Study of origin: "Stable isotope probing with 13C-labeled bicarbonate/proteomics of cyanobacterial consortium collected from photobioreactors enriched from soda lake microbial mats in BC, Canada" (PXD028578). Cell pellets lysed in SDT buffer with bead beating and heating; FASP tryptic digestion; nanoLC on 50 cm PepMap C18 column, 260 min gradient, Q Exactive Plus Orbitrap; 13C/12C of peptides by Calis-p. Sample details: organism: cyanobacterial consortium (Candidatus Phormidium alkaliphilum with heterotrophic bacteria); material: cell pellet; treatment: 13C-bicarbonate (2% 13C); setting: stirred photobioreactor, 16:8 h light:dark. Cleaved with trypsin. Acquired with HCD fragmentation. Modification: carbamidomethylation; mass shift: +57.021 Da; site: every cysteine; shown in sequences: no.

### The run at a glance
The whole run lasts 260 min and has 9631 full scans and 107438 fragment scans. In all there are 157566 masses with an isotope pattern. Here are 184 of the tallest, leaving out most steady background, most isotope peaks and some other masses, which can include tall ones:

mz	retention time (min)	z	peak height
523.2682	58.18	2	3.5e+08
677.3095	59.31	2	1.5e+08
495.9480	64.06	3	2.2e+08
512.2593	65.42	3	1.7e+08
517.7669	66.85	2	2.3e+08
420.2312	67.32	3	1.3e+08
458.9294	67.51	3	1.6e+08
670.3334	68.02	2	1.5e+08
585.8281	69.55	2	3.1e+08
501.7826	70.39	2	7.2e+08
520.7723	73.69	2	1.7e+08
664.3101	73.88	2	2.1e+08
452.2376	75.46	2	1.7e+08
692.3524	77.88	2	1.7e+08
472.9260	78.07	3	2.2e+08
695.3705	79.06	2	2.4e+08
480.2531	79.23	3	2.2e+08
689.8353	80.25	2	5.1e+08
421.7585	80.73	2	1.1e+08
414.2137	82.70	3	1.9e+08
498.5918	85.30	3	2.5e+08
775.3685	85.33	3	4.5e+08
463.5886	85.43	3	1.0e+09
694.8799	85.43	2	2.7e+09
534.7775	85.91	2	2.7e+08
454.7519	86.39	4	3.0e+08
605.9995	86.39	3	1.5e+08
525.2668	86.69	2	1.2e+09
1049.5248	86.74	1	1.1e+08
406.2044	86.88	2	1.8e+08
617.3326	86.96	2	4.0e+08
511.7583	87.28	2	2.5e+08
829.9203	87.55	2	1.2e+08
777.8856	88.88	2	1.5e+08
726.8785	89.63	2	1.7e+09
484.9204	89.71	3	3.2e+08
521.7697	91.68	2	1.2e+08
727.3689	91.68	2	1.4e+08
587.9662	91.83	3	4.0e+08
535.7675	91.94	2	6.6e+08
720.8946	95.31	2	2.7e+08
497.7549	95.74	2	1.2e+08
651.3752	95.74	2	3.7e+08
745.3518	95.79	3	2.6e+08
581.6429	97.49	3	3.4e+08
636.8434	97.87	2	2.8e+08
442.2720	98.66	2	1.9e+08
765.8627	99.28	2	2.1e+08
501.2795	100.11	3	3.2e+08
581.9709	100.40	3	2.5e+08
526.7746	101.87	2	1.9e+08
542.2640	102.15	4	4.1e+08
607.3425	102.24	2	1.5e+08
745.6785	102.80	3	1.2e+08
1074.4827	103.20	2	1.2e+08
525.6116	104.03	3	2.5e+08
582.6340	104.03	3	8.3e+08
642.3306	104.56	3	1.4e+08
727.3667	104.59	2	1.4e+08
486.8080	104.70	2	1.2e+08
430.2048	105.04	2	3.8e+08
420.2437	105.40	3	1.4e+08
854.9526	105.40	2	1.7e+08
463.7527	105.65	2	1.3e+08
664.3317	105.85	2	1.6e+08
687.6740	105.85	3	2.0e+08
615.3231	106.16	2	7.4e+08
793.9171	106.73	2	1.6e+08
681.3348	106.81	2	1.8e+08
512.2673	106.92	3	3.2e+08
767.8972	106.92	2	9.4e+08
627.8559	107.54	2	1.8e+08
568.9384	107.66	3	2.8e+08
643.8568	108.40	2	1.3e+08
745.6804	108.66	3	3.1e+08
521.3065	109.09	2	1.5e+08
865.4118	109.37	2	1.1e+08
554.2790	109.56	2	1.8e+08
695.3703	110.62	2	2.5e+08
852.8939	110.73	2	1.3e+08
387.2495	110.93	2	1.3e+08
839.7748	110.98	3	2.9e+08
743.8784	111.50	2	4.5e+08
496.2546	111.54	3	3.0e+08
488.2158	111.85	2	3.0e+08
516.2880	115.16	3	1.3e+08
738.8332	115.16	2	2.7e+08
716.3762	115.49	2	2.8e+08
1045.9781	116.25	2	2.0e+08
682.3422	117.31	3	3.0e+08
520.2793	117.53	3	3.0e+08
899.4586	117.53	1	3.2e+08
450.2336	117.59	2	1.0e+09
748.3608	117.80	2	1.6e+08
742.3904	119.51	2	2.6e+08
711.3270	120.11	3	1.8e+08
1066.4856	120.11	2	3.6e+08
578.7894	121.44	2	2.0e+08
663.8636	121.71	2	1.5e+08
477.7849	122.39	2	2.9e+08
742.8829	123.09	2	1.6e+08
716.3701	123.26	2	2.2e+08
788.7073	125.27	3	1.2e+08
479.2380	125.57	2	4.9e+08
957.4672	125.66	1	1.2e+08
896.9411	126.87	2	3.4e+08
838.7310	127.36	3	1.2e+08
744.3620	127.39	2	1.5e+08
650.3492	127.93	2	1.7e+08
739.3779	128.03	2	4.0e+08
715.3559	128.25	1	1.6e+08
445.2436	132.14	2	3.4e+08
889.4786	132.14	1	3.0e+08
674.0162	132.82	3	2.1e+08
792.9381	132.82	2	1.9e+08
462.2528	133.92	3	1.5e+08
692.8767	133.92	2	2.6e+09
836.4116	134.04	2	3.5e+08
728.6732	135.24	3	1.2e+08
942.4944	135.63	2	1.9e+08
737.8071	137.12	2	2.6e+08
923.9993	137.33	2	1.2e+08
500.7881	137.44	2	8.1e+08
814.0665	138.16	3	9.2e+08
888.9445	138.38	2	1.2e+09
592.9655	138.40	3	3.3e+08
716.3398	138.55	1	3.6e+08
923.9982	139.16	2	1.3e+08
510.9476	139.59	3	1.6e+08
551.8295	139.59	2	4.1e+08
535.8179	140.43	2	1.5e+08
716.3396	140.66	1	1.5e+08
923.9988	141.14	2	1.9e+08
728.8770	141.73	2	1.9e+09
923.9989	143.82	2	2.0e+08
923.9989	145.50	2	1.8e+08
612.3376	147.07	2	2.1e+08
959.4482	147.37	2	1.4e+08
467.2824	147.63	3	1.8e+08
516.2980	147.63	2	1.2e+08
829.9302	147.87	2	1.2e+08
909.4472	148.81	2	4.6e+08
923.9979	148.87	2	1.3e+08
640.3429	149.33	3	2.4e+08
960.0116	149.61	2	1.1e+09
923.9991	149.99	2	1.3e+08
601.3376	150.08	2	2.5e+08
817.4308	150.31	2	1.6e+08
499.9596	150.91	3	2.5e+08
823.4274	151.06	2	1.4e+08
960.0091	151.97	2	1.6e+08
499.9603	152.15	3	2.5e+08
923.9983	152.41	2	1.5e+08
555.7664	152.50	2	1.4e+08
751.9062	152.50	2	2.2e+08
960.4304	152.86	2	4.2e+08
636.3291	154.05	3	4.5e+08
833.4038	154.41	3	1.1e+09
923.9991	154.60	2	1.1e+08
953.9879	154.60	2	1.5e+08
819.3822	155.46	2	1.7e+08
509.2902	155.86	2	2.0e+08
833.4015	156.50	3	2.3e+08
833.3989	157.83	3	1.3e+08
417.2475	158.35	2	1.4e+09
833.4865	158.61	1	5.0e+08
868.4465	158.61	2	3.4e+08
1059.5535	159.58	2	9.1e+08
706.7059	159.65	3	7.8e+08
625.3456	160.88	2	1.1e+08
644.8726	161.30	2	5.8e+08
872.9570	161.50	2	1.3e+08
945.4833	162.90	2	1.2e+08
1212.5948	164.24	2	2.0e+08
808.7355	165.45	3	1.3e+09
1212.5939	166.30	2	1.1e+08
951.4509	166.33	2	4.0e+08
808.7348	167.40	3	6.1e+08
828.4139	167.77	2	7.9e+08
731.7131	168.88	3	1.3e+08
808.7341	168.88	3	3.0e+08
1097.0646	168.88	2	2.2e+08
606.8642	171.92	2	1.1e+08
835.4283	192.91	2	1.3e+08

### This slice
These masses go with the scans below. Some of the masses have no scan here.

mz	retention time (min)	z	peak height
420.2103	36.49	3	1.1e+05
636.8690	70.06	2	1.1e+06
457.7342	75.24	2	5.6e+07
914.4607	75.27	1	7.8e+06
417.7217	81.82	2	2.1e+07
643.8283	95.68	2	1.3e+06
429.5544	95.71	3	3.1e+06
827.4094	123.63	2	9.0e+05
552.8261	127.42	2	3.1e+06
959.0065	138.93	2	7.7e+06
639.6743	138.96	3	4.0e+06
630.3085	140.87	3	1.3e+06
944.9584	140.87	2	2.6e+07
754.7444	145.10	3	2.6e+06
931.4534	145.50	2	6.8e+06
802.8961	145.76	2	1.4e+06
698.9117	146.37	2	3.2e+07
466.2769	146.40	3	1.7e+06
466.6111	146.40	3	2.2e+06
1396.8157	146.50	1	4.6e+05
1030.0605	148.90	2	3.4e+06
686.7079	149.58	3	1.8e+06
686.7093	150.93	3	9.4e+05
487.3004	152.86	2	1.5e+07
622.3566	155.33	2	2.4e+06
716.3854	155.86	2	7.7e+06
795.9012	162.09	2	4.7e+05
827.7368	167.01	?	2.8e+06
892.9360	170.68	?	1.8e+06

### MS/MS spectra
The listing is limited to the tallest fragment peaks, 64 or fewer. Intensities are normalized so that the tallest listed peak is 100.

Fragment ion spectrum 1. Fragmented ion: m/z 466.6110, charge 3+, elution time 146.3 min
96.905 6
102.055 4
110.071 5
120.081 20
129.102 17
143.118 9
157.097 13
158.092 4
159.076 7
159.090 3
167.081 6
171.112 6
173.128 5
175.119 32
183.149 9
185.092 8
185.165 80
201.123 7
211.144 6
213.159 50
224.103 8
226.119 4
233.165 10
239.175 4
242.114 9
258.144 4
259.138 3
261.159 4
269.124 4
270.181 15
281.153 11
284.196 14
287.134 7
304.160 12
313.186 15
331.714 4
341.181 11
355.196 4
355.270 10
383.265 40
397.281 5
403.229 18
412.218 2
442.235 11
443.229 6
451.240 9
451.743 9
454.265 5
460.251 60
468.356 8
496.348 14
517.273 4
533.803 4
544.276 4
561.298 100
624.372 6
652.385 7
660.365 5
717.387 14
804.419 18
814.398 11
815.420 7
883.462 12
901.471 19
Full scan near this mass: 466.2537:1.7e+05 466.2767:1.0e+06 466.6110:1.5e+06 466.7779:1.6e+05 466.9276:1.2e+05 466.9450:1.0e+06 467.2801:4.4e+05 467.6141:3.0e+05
Sequences that fit:
1. IVIGIPSGVTGVER picked at isotope +1, 0.98
Fragment assignments: 102.055 -> Imm-E, 129.102 -> GV-CO internal, 143.118 -> IG-CO internal, 157.097 -> GV internal, 158.092 -> y1-NH3+, 159.076 -> TG internal, 167.081 -> PS-H2O internal, 171.112 -> IG internal, 173.128 -> VT-CO internal, 175.119 -> y1+, 183.149 -> IP-CO internal, 185.092 -> PS internal, 185.165 -> a2+, 201.123 -> VT internal, 211.144 -> IP internal, 213.159 -> b2+, 224.103 -> PSG-H2O internal, 242.114 -> PSG internal, 258.144 -> GVT internal, 270.181 -> VIG internal, 281.153 -> y5++, 284.196 -> IGI internal, 287.134 -> y2-NH3+, 304.160 -> y2+, 341.181 -> PSGV internal, 355.196 -> GIPS internal, 355.270 -> a4+, 383.265 -> b4+, 403.229 -> y3+, 443.229 -> y4-NH3+, 451.240 -> y9++, 451.743 -> y9++ M+1, 460.251 -> y4+, 468.356 -> a5+, 496.348 -> b5+, 544.276 -> y5-NH3+, 561.298 -> y5+, 660.365 -> y6+, 717.387 -> y7+, 804.419 -> y8+, 883.462 -> y9-H2O+, 901.471 -> y9+

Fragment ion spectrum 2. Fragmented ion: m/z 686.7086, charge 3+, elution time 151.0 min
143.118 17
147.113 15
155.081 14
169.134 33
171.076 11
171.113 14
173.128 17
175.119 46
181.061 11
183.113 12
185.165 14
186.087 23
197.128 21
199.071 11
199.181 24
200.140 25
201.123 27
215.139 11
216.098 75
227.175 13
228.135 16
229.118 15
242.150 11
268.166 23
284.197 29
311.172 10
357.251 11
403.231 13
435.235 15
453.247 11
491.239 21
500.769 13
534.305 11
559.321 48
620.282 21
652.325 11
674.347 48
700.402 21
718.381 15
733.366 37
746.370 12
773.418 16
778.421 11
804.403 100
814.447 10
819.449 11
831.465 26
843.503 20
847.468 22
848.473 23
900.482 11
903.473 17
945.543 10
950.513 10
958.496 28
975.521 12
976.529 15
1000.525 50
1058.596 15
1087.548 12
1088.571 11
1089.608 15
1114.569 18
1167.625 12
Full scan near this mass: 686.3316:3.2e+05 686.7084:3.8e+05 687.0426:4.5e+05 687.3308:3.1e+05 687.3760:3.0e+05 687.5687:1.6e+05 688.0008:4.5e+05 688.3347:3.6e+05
Sequences that fit:
1. IKM[+15.9949]TVELINPVAIEQGMR, 0.99
Fragment assignments: 175.119 -> y1+, 268.166 -> PVA internal, 284.197 -> VAI internal, 311.172 -> NPV internal, 491.239 -> y4+, 500.769 -> y9++, 620.282 -> y5+, 718.381 -> b6+, 733.366 -> y6+, 804.403 -> y7+, 831.465 -> b7+, 848.473 -> b15++, 903.473 -> y8+, 1000.525 -> y9+, 1058.596 -> b9+, 1114.569 -> y10+

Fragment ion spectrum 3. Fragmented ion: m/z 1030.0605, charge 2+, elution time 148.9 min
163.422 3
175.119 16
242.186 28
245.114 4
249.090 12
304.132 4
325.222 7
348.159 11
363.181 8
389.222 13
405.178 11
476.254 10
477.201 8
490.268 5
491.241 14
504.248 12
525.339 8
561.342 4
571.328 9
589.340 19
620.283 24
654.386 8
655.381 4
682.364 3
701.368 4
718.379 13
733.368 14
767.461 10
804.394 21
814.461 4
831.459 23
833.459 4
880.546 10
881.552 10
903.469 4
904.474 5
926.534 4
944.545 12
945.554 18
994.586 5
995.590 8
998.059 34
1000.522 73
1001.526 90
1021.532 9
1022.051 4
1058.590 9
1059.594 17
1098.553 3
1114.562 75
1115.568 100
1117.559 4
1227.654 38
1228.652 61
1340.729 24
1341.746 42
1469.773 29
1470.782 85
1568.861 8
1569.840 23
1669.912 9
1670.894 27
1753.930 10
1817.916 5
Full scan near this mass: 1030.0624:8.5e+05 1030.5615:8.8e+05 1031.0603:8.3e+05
Sequences that fit:
1. IKM[+15.9949]TVELINPVAIEQGMR picked at isotope +1, 0.99
Fragment assignments: 175.119 -> y1+, 242.186 -> b2+, 249.090 -> M[+15.9949]T internal, 325.222 -> b3-CH4SO+, 348.159 -> M[+15.9949]TV internal, 363.181 -> y3+, 389.222 -> b3+, 476.254 -> KM[+15.9949]TV internal, 477.201 -> M[+15.9949]TVE internal, 490.268 -> b4+, 491.241 -> y4+, 525.339 -> b5-CH4SO+, 561.342 -> a5+, 571.328 -> b5-H2O+, 589.340 -> b5+, 620.283 -> y5+, 654.386 -> b6-CH4SO+, 718.379 -> b6+, 733.368 -> y6+, 767.461 -> b7-CH4SO+, 804.394 -> y7+, 831.459 -> b7+, 880.546 -> b8-CH4SO+, 881.552 -> b8-CH4SO+ M+1, 903.469 -> y8+, 904.474 -> y8+ M+1, 926.534 -> b8-H2O+, 944.545 -> b8+, 945.554 -> b8+ M+1, 994.586 -> b9-CH4SO+, 995.590 -> b9-CH4SO+ M+1, 1000.522 -> y9+, 1001.526 -> y9+ M+1, 1058.590 -> b9+, 1059.594 -> b9+ M+1, 1114.562 -> y10+, 1115.568 -> y10+ M+1, 1227.654 -> y11+, 1228.652 -> y11+ M+1, 1340.729 -> y12+, 1469.773 -> y13+, 1470.782 -> y13+ M+1, 1568.861 -> y14+, 1669.912 -> y15+

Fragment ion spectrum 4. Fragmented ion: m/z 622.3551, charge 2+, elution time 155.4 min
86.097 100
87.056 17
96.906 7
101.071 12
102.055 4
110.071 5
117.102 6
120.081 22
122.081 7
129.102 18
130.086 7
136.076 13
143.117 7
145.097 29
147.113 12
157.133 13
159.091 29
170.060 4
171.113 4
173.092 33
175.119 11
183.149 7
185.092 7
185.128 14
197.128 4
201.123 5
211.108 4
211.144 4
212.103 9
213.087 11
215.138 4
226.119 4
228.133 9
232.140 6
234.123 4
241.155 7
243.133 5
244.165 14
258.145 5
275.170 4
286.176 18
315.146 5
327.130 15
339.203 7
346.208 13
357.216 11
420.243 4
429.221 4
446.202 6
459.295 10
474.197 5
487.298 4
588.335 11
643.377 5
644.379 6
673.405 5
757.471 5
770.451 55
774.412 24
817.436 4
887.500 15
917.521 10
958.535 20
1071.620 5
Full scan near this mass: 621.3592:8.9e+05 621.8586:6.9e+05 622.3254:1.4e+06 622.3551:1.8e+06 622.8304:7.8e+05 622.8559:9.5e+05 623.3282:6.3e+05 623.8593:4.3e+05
Sequences that fit:
1. ATIAEINDKLR, 0.30
2. another sequence or form, 0.70
Fragment assignments: 86.097 -> Imm-L/I, 87.056 -> Imm-N, 102.055 -> Imm-E, 145.097 -> a2+, 173.092 -> b2+, 175.119 -> y1+, 286.176 -> b3+, 339.203 -> b4-H2O+, 357.216 -> b4+, 887.500 -> y7+, 958.535 -> y8+, 1071.620 -> y9+

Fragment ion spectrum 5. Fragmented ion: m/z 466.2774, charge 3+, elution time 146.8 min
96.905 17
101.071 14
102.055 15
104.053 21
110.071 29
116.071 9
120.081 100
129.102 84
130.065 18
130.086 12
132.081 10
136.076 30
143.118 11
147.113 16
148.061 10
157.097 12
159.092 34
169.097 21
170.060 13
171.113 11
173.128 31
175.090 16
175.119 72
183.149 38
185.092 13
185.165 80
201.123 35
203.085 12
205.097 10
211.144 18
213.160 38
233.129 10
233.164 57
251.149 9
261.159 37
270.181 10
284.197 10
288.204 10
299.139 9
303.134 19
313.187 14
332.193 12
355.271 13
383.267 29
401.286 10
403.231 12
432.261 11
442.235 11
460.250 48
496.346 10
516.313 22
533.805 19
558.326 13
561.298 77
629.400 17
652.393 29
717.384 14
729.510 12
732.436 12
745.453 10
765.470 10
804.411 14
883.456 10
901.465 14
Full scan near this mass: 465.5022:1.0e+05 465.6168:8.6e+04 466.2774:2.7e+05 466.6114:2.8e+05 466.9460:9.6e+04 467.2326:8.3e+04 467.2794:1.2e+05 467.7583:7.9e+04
Sequences that fit:
1. IVIGIPSGVTGVER, 0.99
Fragment assignments: 102.055 -> Imm-E, 175.119 -> y1+, 185.165 -> a2+, 213.160 -> b2+, 270.181 -> VIG internal, 284.197 -> IGI internal, 355.271 -> a4+, 383.267 -> b4+, 403.231 -> y3+, 442.235 -> y4-H2O+, 460.250 -> y4+, 496.346 -> b5+, 561.298 -> y5+, 717.384 -> y7+, 804.411 -> y8+, 883.456 -> y9-H2O+, 901.465 -> y9+

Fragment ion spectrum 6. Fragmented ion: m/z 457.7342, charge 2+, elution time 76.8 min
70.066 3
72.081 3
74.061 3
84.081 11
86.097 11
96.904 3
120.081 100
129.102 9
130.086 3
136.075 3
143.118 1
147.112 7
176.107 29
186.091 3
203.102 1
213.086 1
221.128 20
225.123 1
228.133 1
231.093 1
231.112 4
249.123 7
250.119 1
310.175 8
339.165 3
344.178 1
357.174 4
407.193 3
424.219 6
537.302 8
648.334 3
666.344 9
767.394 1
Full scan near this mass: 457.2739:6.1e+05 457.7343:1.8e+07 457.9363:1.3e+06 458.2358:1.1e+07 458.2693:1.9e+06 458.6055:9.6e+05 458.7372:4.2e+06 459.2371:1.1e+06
Sequences that fit:
1. FTELNYK, 0.99
Fragment assignments: 74.061 -> Imm-T, 84.081 -> Imm-K-NH3, 86.097 -> Imm-L/I, 120.081 -> Imm-F, 129.102 -> y1-H2O+, 130.086 -> y1-NH3+, 136.075 -> Imm-Y, 147.112 -> y1+, 221.128 -> a2+, 228.133 -> LN internal, 231.112 -> b2-H2O+, 249.123 -> b2+, 310.175 -> y2+, 339.165 -> ELN-H2O internal, 344.178 -> TEL internal, 357.174 -> ELN internal, 407.193 -> y3-NH3+, 424.219 -> y3+, 537.302 -> y4+, 648.334 -> y5-H2O+, 666.344 -> y5+, 767.394 -> y6+

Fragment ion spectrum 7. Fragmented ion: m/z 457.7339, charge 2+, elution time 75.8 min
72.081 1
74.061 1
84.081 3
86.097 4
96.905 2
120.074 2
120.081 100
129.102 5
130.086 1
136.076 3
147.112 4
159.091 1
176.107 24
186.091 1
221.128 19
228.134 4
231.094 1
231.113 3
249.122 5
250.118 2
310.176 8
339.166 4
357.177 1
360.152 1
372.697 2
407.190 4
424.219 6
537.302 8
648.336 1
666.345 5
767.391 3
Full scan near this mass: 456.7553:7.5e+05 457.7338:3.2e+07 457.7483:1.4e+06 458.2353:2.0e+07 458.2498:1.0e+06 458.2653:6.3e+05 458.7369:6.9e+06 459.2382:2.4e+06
The same precursor as scan 6. Shared peaks include scan 6's b2+, y1+, y2+, y3+, y4+, y5+ and y6+.
Sequences that fit:
1. FTELNYK, 0.99
Fragment assignments: 74.061 -> Imm-T, 84.081 -> Imm-K-NH3, 86.097 -> Imm-L/I, 120.081 -> Imm-F, 129.102 -> y1-H2O+, 130.086 -> y1-NH3+, 136.076 -> Imm-Y, 147.112 -> y1+, 221.128 -> a2+, 228.134 -> LN internal, 231.113 -> b2-H2O+, 249.122 -> b2+, 310.176 -> y2+, 339.166 -> ELN-H2O internal, 357.177 -> ELN internal, 360.152 -> b3-H2O+, 407.190 -> y3-NH3+, 424.219 -> y3+, 537.302 -> y4+, 648.336 -> y5-H2O+, 666.345 -> y5+, 767.391 -> y6+

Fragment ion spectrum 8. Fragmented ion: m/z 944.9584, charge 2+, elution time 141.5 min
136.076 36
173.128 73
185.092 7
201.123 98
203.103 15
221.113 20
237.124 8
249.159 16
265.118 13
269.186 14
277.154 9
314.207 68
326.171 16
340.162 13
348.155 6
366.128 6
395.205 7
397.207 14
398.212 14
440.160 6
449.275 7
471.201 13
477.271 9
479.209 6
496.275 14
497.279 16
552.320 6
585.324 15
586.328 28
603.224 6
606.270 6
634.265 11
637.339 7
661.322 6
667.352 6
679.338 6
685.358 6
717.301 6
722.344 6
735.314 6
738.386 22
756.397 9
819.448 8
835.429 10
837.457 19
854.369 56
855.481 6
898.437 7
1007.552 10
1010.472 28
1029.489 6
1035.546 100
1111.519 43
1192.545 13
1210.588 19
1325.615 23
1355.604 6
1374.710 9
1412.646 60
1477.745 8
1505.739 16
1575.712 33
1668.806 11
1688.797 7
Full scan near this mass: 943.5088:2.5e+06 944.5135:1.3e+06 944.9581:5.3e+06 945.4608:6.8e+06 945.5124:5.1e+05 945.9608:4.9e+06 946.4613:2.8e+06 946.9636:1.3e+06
Sequences that fit:
1. SLLYSDITRPGGNMYTT, 0.99
Fragment assignments: 136.076 -> Imm-Y, 173.128 -> a2+, 201.123 -> b2+, 203.103 -> y2-H2O+, 221.113 -> y2+, 237.124 -> YT-CO internal, 249.159 -> LY-CO internal, 265.118 -> YT internal, 277.154 -> LY internal, 314.207 -> b3+, 366.128 -> YSD internal, 449.275 -> a4+, 477.271 -> b4+, 661.322 -> b6-H2O+, 1210.588 -> y11+, 1325.615 -> y12+, 1374.710 -> b13+, 1412.646 -> y13+, 1477.745 -> a14+, 1505.739 -> b14+, 1575.712 -> y14+, 1668.806 -> b15+, 1688.797 -> y15+

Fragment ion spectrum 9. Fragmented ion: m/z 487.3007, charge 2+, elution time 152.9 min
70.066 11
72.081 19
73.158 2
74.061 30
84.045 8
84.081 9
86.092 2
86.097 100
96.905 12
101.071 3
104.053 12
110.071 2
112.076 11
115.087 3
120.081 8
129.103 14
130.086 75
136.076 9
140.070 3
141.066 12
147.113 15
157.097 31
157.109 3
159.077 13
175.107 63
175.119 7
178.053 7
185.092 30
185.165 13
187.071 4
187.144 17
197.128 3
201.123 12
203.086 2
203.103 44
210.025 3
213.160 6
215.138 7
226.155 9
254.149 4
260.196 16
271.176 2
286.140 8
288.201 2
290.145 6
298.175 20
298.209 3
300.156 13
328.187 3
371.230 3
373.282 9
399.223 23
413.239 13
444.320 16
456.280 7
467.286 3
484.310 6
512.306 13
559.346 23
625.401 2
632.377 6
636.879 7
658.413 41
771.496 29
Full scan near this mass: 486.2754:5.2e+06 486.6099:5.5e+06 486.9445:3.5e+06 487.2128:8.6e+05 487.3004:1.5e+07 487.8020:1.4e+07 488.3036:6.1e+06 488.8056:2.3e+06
Sequences that fit:
1. TTLVDALLK, 0.99
Fragment assignments: 72.081 -> Imm-V, 74.061 -> a1+, 84.081 -> Imm-K-NH3, 86.097 -> Imm-L/I, 129.103 -> y1-H2O+, 130.086 -> y1-NH3+, 147.113 -> y1+, 159.077 -> DA-CO internal, 175.107 -> a2+, 185.092 -> b2-H2O+, 185.165 -> LV-CO internal, 187.071 -> DA internal, 187.144 -> TL-CO internal, 197.128 -> TL-H2O internal, 203.103 -> b2+, 213.160 -> LV internal, 215.138 -> TL internal, 260.196 -> y2+, 286.140 -> VDA internal, 298.175 -> b3-H2O+, 300.156 -> DAL internal, 328.187 -> LVD internal, 373.282 -> y3+, 399.223 -> LVDA internal, 413.239 -> DALL internal, 444.320 -> y4+, 559.346 -> y5+, 658.413 -> y6+, 771.496 -> y7+

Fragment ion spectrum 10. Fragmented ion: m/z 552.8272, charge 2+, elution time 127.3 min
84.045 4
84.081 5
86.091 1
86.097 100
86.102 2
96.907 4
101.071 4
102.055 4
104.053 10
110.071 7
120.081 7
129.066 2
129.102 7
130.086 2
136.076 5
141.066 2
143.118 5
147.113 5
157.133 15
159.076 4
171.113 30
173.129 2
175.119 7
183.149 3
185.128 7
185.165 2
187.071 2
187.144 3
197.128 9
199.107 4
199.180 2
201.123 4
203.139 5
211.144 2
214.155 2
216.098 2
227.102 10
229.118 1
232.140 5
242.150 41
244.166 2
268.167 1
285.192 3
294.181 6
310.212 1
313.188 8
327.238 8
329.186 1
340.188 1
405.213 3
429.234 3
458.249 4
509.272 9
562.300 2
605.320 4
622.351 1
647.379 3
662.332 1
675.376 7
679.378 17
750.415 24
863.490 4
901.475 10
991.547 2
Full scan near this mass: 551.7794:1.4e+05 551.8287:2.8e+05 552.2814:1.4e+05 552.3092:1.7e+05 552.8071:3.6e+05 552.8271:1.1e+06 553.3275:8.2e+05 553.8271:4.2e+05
Sequences that fit:
1. LGAIAGLSQFK, 0.90
Fragment assignments: 84.045 -> Imm-Q-NH3, 84.081 -> Imm-K-NH3, 86.097 -> Imm-L/I, 101.071 -> Imm-Q, 120.081 -> Imm-F, 129.066 -> GA internal, 129.102 -> y1-H2O+, 130.086 -> y1-NH3+, 143.118 -> a2+, 147.113 -> y1+, 157.133 -> AI-CO internal, 171.113 -> b2+, 173.129 -> LS-CO internal, 185.128 -> AI internal, 201.123 -> LS internal, 214.155 -> a3+, 216.098 -> SQ internal, 242.150 -> b3+, 294.181 -> y2+, 313.188 -> GAIA internal, 340.188 -> y6++, 405.213 -> y3-NH3+, 509.272 -> y4+, 622.351 -> y5+, 679.378 -> y6+, 750.415 -> y7+, 863.490 -> y8+, 991.547 -> y10+

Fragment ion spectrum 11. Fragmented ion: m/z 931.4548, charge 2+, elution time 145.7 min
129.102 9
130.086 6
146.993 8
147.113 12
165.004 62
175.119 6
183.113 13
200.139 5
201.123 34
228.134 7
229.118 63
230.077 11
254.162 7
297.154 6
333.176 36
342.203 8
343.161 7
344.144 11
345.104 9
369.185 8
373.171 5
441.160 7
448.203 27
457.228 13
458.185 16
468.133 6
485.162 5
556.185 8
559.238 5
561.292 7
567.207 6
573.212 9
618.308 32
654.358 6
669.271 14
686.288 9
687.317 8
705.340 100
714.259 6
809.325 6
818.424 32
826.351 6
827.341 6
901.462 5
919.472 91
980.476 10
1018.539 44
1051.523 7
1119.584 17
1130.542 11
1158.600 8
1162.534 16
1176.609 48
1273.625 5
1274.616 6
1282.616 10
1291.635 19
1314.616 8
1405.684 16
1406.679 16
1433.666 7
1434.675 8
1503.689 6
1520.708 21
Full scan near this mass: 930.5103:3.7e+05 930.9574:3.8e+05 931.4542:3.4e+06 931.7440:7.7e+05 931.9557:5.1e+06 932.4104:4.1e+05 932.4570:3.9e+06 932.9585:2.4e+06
Sequences that fit:
1. IDIDNDGTVTISGLDGEK, 0.99
Fragment assignments: 129.102 -> y1-H2O+, 130.086 -> y1-NH3+, 147.113 -> y1+, 201.123 -> a2+, 229.118 -> b2+, 230.077 -> DN internal, 333.176 -> y3+, 342.203 -> b3+, 343.161 -> IDN internal, 344.144 -> DID internal, 345.104 -> DND internal, 373.171 -> DGTV internal, 448.203 -> y4+, 457.228 -> b4+, 458.185 -> DIDN internal, 561.292 -> y5+, 618.308 -> y6+, 669.271 -> b6-NH3+, 705.340 -> y7+, 818.424 -> y8+, 826.351 -> b8-H2O+, 827.341 -> b8-NH3+, 901.462 -> y9-H2O+, 919.472 -> y9+, 1018.539 -> y10+, 1119.584 -> y11+, 1158.600 -> y12-H2O+, 1176.609 -> y12+, 1273.625 -> y13-H2O+, 1274.616 -> y13-NH3+, 1291.635 -> y13+, 1405.684 -> y14+, 1406.679 -> y14+ M+1, 1503.689 -> y15-NH3+, 1520.708 -> y15+

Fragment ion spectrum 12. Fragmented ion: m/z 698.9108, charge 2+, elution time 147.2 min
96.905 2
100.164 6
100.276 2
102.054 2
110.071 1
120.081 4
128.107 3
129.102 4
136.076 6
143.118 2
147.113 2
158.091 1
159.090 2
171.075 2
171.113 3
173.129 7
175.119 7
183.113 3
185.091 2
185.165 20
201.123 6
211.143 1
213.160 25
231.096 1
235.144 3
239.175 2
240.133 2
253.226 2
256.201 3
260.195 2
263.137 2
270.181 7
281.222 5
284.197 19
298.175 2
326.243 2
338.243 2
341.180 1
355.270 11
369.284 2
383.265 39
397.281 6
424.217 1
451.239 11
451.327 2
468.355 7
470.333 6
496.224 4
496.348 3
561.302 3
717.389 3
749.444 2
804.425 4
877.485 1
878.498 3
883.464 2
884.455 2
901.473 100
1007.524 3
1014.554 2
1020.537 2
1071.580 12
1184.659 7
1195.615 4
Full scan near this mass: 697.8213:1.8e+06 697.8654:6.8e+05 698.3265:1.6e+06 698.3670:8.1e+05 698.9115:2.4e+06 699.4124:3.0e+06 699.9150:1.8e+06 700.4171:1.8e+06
The same neutral mass as scan 5, in a different charge state and at about the same time. Shared peaks include scan 5's b2+, b4+, b5+, y1+, y5+, y7+, y8+ and y9+.
Sequences that fit:
1. IVIGIPSGVTGVER, 0.99
Fragment assignments: 102.054 -> Imm-E, 143.118 -> IG-CO internal, 158.091 -> y1-NH3+, 171.113 -> IG internal, 173.129 -> VT-CO internal, 175.119 -> y1+, 183.113 -> VT-H2O internal, 185.091 -> PS internal, 185.165 -> a2+, 201.123 -> VT internal, 211.143 -> IP internal, 213.160 -> b2+, 270.181 -> VIG internal, 284.197 -> IGI internal, 298.175 -> IPS internal, 326.243 -> b3+, 341.180 -> PSGV internal, 355.270 -> a4+, 383.265 -> b4+, 451.239 -> y9++, 468.355 -> a5+, 496.348 -> b5+, 561.302 -> y5+, 717.389 -> y7+, 804.425 -> y8+, 883.464 -> y9-H2O+, 884.455 -> y9-NH3+, 901.473 -> y9+, 1014.554 -> y10+, 1071.580 -> y11+, 1184.659 -> y12+

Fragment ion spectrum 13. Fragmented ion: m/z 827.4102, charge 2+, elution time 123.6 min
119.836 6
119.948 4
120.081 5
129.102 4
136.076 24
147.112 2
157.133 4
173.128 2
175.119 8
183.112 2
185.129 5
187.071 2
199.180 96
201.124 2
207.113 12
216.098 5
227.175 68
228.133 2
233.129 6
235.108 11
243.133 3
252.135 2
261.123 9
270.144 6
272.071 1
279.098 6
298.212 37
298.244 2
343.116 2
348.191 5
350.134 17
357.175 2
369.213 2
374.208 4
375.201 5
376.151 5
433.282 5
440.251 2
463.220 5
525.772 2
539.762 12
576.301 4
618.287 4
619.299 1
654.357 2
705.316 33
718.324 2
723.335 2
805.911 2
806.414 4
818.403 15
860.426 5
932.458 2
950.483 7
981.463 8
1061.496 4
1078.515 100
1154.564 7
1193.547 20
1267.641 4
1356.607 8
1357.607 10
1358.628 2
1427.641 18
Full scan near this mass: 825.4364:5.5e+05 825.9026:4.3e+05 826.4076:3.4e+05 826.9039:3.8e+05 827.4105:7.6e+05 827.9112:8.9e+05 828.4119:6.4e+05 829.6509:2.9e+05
Sequences that fit:
1. LIAYDPYISNERAE, 0.99
Fragment assignments: 136.076 -> Imm-Y, 157.133 -> IA-CO internal, 173.128 -> IS-CO internal, 183.112 -> IS-H2O internal, 185.129 -> IA internal, 199.180 -> a2+, 201.124 -> IS internal, 207.113 -> AY-CO internal, 227.175 -> b2+, 233.129 -> PY-CO internal, 235.108 -> AY internal, 261.123 -> PY internal, 279.098 -> YD internal, 298.212 -> b3+, 348.191 -> IAY internal, 350.134 -> AYD internal, 374.208 -> PYI internal, 375.201 -> y3+, 376.151 -> YDP internal, 463.220 -> IAYD internal, 539.762 -> y9++, 576.301 -> b5+, 618.287 -> y5+, 705.316 -> y6+, 818.403 -> y7+, 981.463 -> y8+, 1061.496 -> y9-NH3+, 1078.515 -> y9+, 1193.547 -> y10+, 1356.607 -> y11+, 1357.607 -> y11+ M+1, 1427.641 -> y12+

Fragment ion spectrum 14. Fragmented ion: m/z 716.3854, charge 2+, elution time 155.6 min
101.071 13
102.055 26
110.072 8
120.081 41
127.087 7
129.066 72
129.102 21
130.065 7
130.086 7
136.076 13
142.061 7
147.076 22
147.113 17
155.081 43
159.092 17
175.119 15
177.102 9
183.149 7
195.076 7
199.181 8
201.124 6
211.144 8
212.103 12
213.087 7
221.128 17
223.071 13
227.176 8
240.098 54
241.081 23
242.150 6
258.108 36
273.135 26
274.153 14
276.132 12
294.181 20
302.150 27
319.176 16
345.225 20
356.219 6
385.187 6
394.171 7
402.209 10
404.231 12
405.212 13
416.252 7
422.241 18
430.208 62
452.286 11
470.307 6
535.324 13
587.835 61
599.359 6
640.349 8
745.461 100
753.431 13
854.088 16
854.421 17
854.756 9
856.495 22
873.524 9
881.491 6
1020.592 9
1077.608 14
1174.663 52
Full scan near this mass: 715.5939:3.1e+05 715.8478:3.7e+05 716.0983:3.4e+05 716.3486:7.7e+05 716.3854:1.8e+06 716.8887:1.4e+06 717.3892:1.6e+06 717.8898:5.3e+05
Sequences that fit:
1. EQPGFQPLIQFK, 0.99
Fragment assignments: 101.071 -> Imm-Q, 102.055 -> a1+, 120.081 -> Imm-F, 127.087 -> PG-CO internal, 129.102 -> y1-H2O+, 130.086 -> y1-NH3+, 147.113 -> y1+, 155.081 -> PG internal, 183.149 -> PL-CO internal, 199.181 -> LI-CO internal, 211.144 -> PL internal, 227.176 -> LI internal, 240.098 -> b2-H2O+, 241.081 -> b2-NH3+, 242.150 -> IQ internal, 258.108 -> b2+, 276.132 -> FQ internal, 294.181 -> y2+, 302.150 -> PGF internal, 394.171 -> b4-H2O+, 404.231 -> y3-H2O+, 405.212 -> y3-NH3+, 422.241 -> y3+, 430.208 -> QPGF internal, 452.286 -> QPLI internal, 535.324 -> y4+, 587.835 -> y10++, 599.359 -> PLIQF internal, 640.349 -> PGFQPL internal, 745.461 -> y6+, 856.495 -> y7-NH3+, 873.524 -> y7+, 1020.592 -> y8+, 1077.608 -> y9+, 1174.663 -> y10+

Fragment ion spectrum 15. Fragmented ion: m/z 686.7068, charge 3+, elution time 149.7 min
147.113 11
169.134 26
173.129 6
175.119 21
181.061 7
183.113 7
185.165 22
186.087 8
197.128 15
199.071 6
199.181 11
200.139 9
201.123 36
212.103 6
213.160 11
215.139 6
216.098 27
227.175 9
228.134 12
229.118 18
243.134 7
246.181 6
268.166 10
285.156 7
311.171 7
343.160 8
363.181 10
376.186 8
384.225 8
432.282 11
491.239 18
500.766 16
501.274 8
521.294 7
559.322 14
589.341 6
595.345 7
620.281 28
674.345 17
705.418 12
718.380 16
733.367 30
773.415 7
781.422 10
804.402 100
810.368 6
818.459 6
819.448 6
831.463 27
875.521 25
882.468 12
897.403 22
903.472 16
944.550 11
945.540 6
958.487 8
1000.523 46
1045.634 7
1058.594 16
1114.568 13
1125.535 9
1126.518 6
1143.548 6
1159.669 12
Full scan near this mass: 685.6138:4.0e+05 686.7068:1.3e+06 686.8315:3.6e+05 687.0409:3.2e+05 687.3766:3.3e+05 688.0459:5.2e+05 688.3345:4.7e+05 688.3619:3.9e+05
The same precursor as scan 2. Shared peaks include that scan's y4+, y5+, y6+, y7+, y8+, y9+, y9++ and y10+.
Sequences that fit:
1. IKM[+15.9949]TVELINPVAIEQGMR, 0.99
Fragment assignments: 169.134 -> PV-CO internal, 173.129 -> TV-CO internal, 175.119 -> y1+, 183.113 -> TV-H2O internal, 186.087 -> QG internal, 197.128 -> PV internal, 199.181 -> LI-CO internal, 200.139 -> IN-CO internal, 201.123 -> TV internal, 212.103 -> NP internal, 215.139 -> EL-CO internal, 227.175 -> LI internal, 228.134 -> IN internal, 229.118 -> VE internal, 243.134 -> EL internal, 268.166 -> PVA internal, 311.171 -> NPV internal, 363.181 -> y3+, 491.239 -> y4+, 500.766 -> y9++, 589.341 -> b5+, 620.281 -> y5+, 718.380 -> b6+, 733.367 -> y6+, 804.402 -> y7+, 831.463 -> b7+, 903.472 -> y8+, 944.550 -> b8+, 1000.523 -> y9+, 1058.594 -> b9+, 1114.568 -> y10+

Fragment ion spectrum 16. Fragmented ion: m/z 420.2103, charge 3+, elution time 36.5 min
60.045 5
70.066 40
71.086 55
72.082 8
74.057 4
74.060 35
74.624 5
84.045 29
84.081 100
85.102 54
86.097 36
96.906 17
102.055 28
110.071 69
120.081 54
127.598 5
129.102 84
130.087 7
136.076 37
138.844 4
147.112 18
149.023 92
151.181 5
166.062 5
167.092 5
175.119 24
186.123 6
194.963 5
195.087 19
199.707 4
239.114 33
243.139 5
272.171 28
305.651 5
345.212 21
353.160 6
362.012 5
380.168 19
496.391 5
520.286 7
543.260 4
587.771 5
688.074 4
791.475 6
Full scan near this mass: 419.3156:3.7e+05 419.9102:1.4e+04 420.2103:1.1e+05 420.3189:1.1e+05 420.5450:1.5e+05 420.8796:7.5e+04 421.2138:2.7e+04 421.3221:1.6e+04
Sequences that fit:
1. THNKEETFPR, 0.80
2. another sequence or form, 0.20
Fragment assignments: 70.066 -> Imm-P, 74.060 -> a1+, 84.045 -> Imm-E-H2O, 84.081 -> Imm-K-NH3, 102.055 -> Imm-E, 110.071 -> Imm-H, 120.081 -> Imm-F, 175.119 -> y1+, 239.114 -> b2+, 272.171 -> y2+, 305.651 -> b5++, 353.160 -> b3+, 520.286 -> y4+

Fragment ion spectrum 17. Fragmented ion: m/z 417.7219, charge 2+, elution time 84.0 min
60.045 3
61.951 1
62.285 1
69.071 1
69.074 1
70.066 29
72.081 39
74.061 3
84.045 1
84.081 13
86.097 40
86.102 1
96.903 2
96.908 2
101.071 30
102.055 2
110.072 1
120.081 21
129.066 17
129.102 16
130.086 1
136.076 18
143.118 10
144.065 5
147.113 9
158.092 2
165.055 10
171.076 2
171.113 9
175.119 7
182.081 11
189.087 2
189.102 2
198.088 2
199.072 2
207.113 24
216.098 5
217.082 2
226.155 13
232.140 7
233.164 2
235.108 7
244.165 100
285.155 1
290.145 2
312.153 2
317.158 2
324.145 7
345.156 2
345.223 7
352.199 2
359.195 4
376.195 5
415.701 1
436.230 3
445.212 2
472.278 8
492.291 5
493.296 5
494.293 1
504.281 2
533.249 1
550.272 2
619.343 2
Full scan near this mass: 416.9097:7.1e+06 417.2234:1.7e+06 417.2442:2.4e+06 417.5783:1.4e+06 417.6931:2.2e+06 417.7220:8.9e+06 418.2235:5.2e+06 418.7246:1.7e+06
Sequences that fit:
1. GASFLDPK, 0.99
Fragment assignments: 60.045 -> Imm-S, 70.066 -> Imm-P, 84.081 -> Imm-K-NH3, 86.097 -> Imm-L/I, 101.071 -> a2+, 120.081 -> Imm-F, 129.066 -> b2+, 129.102 -> y1-H2O+, 130.086 -> y1-NH3+, 147.113 -> y1+, 198.088 -> b3-H2O+, 207.113 -> SF-CO internal, 216.098 -> b3+, 226.155 -> y2-H2O+, 235.108 -> SF internal, 244.165 -> y2+, 345.156 -> b4-H2O+, 359.195 -> y3+, 472.278 -> y4+, 619.343 -> y5+

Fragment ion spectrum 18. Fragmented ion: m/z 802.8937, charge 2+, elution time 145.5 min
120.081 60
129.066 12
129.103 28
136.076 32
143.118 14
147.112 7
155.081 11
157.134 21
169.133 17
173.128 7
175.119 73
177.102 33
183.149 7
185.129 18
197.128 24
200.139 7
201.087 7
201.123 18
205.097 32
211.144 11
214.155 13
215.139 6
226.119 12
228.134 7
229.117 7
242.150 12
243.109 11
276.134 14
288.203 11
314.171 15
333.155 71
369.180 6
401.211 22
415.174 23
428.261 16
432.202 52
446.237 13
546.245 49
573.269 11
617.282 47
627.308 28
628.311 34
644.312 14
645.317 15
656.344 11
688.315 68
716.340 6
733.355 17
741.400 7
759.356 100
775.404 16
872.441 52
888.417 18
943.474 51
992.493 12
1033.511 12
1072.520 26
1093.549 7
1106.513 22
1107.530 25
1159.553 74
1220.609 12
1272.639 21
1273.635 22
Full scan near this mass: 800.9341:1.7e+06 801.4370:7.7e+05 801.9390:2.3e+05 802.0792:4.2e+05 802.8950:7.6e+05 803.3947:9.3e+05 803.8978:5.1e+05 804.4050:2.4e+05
Sequences that fit:
1. GFQISEAIAAANPCR, 0.99
Fragment assignments: 120.081 -> Imm-F, 157.134 -> AI-CO internal, 173.128 -> IS-CO internal, 175.119 -> y1+, 177.102 -> a2+, 185.129 -> AI internal, 201.087 -> EA internal, 201.123 -> IS internal, 205.097 -> b2+, 214.155 -> QI-CO internal, 242.150 -> QI internal, 276.134 -> FQ internal, 314.171 -> EAI internal, 333.155 -> b3+, 415.174 -> y3-NH3+, 432.202 -> y3+, 446.237 -> b4+, 546.245 -> y4+, 617.282 -> y5+, 628.311 -> y12-NH3++, 688.315 -> y6+, 733.355 -> b7+, 759.356 -> y7+, 872.441 -> y8+, 943.474 -> y9+, 1072.520 -> y10+, 1159.553 -> y11+, 1272.639 -> y12+, 1273.635 -> y12+ M+1

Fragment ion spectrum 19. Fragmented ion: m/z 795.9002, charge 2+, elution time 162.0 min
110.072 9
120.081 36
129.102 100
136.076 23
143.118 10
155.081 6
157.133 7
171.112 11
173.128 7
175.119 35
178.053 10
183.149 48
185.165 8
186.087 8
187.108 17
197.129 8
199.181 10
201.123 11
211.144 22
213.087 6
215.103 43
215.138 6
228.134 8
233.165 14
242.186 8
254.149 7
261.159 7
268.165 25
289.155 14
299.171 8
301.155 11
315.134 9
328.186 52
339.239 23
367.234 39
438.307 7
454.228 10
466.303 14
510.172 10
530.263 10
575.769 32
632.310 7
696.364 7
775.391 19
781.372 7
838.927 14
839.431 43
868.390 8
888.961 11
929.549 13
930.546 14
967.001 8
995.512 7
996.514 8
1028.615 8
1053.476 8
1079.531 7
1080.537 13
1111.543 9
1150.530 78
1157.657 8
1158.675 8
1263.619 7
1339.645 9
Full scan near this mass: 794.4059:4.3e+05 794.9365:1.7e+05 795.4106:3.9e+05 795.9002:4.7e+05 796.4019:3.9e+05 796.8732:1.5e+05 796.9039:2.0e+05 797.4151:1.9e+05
Sequences that fit:
1. DVILPGQSGFELCR, 0.99
Fragment assignments: 120.081 -> Imm-F, 175.119 -> y1+, 187.108 -> a2+, 215.103 -> b2+, 268.165 -> LPG internal, 328.186 -> b3+, 575.769 -> y10++, 632.310 -> y11++, 781.372 -> y6+, 868.390 -> y7+, 996.514 -> b10-H2O+, 1053.476 -> y9+, 1150.530 -> y10+, 1263.619 -> y11+

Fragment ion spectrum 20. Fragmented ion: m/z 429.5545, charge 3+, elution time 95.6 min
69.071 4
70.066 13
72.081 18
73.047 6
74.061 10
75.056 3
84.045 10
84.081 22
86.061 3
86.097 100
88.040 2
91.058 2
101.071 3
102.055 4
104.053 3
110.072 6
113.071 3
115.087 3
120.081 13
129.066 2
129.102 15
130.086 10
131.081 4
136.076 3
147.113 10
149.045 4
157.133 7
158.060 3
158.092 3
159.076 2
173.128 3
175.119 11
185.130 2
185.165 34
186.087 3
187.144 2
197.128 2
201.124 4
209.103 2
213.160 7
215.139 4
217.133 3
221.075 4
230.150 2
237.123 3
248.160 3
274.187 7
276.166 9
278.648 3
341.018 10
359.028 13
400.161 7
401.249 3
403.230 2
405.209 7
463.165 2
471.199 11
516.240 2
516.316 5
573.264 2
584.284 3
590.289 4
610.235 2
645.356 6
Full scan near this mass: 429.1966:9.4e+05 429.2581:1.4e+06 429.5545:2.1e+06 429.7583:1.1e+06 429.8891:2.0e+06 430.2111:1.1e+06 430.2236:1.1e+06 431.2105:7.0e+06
Sequences that fit:
1. DFHAIIGQETR, 0.95
Fragment assignments: 74.061 -> Imm-T, 84.045 -> Imm-E-H2O, 86.097 -> Imm-L/I, 88.040 -> a1+, 101.071 -> Imm-Q, 102.055 -> Imm-E, 110.072 -> Imm-H, 120.081 -> Imm-F, 158.092 -> y1-NH3+, 175.119 -> y1+, 276.166 -> y2+, 400.161 -> b3+, 405.209 -> y3+, 471.199 -> b4+, 516.240 -> y4-NH3+, 573.264 -> y5-NH3+, 584.284 -> b5+, 590.289 -> y5+

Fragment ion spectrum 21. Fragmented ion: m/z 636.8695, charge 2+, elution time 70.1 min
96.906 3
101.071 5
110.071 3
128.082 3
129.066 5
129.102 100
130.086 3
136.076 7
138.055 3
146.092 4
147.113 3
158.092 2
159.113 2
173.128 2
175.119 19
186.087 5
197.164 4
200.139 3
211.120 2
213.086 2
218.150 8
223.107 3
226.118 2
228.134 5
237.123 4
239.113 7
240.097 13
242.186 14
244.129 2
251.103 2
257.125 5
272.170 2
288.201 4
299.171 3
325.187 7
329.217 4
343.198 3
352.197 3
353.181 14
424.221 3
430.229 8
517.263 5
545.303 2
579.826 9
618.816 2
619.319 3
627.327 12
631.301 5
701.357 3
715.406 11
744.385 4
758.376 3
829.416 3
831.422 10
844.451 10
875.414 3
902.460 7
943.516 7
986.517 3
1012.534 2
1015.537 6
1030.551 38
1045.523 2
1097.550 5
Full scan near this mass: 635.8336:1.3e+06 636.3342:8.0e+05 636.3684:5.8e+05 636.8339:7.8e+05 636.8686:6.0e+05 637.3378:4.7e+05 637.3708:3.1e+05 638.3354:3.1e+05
Sequences that fit:
1. IKSVEGQELIR picked at isotope +1, 0.99
Fragment assignments: 101.071 -> Imm-Q, 158.092 -> y1-NH3+, 175.119 -> y1+, 242.186 -> b2+, 288.201 -> y2+, 329.217 -> b3+, 579.826 -> y10++, 715.406 -> y6+, 844.451 -> y7+, 943.516 -> y8+, 1012.534 -> y9-H2O+, 1030.551 -> y9+

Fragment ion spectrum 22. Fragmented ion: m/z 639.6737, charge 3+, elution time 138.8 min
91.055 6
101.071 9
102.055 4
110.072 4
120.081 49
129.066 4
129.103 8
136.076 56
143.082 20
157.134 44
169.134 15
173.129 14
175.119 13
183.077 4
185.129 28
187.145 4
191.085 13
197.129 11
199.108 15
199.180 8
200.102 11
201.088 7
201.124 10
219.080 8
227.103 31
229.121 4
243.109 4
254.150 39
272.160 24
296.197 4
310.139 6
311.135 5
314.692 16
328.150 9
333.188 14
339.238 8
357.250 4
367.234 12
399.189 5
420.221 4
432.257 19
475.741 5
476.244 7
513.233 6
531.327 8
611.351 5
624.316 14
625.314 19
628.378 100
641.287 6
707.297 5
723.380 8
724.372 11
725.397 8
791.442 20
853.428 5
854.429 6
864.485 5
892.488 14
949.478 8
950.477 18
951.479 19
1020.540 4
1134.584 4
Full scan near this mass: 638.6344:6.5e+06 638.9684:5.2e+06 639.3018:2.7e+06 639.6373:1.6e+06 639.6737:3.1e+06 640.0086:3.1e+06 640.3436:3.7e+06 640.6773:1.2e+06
Sequences that fit:
1. ALSIPETANQTYPVVGTR, 0.99
Fragment assignments: 101.071 -> Imm-Q, 102.055 -> Imm-E, 136.076 -> Imm-Y, 157.134 -> a2+, 169.134 -> PV-CO internal, 173.129 -> LS-CO internal, 175.119 -> y1+, 185.129 -> b2+, 197.129 -> PV internal, 199.108 -> PE-CO internal, 201.124 -> LS internal, 227.103 -> PE internal, 243.109 -> NQ internal, 254.150 -> b3-H2O+, 272.160 -> b3+, 296.197 -> PVV internal, 310.139 -> PET-H2O internal, 314.692 -> y6++, 328.150 -> PET internal, 333.188 -> y3+, 367.234 -> b4-H2O+, 399.189 -> PETA internal, 432.257 -> y4+, 513.233 -> PETAN internal, 531.327 -> y5+, 628.378 -> y6+, 641.287 -> PETANQ internal, 791.442 -> y7+, 892.488 -> y8+, 1020.540 -> y9+, 1134.584 -> y10+

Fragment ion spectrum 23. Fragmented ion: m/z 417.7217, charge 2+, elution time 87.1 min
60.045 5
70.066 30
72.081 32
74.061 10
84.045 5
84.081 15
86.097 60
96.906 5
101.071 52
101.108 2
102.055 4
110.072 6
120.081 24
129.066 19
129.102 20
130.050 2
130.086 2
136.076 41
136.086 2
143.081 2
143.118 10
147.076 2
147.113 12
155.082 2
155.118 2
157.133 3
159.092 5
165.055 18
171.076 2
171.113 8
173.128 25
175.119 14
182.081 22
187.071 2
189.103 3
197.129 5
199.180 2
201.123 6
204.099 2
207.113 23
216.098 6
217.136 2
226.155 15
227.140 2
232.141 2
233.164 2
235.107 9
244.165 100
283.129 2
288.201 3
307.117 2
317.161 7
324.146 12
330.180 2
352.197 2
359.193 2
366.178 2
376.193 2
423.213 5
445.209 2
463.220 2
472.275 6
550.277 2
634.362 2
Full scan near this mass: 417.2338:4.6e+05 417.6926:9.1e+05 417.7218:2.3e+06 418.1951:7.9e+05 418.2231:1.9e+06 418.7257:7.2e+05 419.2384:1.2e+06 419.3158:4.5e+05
Same precursor as scan 17, but 3 min later. The peaks in common include that scan's b2+, b3+, y1+, y2+, y3+ and y4+.
Sequences that fit:
1. GASFLDPK, 0.99
Fragment assignments: 60.045 -> Imm-S, 70.066 -> Imm-P, 84.081 -> Imm-K-NH3, 86.097 -> Imm-L/I, 101.071 -> a2+, 101.108 -> Imm-K, 120.081 -> Imm-F, 129.066 -> b2+, 129.102 -> y1-H2O+, 130.086 -> y1-NH3+, 147.113 -> y1+, 207.113 -> SF-CO internal, 216.098 -> b3+, 226.155 -> y2-H2O+, 227.140 -> y2-NH3+, 235.107 -> SF internal, 244.165 -> y2+, 359.193 -> y3+, 463.220 -> SFLD internal, 472.275 -> y4+

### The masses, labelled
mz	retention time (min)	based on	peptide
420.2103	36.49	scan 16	THNKEETFPR (uncertain)
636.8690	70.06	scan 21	IKSVEGQELIR picked at isotope +1
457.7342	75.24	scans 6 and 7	FTELNYK
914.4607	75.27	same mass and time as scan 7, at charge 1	FTELNYK
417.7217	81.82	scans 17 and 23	GASFLDPK
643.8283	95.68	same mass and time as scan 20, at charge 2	DFHAIIGQETR
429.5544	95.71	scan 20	DFHAIIGQETR
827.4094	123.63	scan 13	LIAYDPYISNERAE
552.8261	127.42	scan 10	LGAIAGLSQFK
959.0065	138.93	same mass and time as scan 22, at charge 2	ALSIPETANQTYPVVGTR
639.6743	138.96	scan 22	ALSIPETANQTYPVVGTR
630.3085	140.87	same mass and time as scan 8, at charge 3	SLLYSDITRPGGNMYTT
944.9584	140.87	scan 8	SLLYSDITRPGGNMYTT
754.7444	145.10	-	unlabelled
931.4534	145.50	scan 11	IDIDNDGTVTISGLDGEK
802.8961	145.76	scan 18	GFQISEAIAAANPCR
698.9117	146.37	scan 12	IVIGIPSGVTGVER
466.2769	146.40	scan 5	IVIGIPSGVTGVER
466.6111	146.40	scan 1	IVIGIPSGVTGVER picked at isotope +1
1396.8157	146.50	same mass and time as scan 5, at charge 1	IVIGIPSGVTGVER
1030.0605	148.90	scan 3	IKM[+15.9949]TVELINPVAIEQGMR picked at isotope +1
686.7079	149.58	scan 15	IKM[+15.9949]TVELINPVAIEQGMR
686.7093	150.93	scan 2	IKM[+15.9949]TVELINPVAIEQGMR
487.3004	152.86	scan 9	TTLVDALLK
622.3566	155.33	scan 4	ATIAEINDKLR (only a guess)
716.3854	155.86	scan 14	EQPGFQPLIQFK
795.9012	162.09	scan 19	DVILPGQSGFELCR
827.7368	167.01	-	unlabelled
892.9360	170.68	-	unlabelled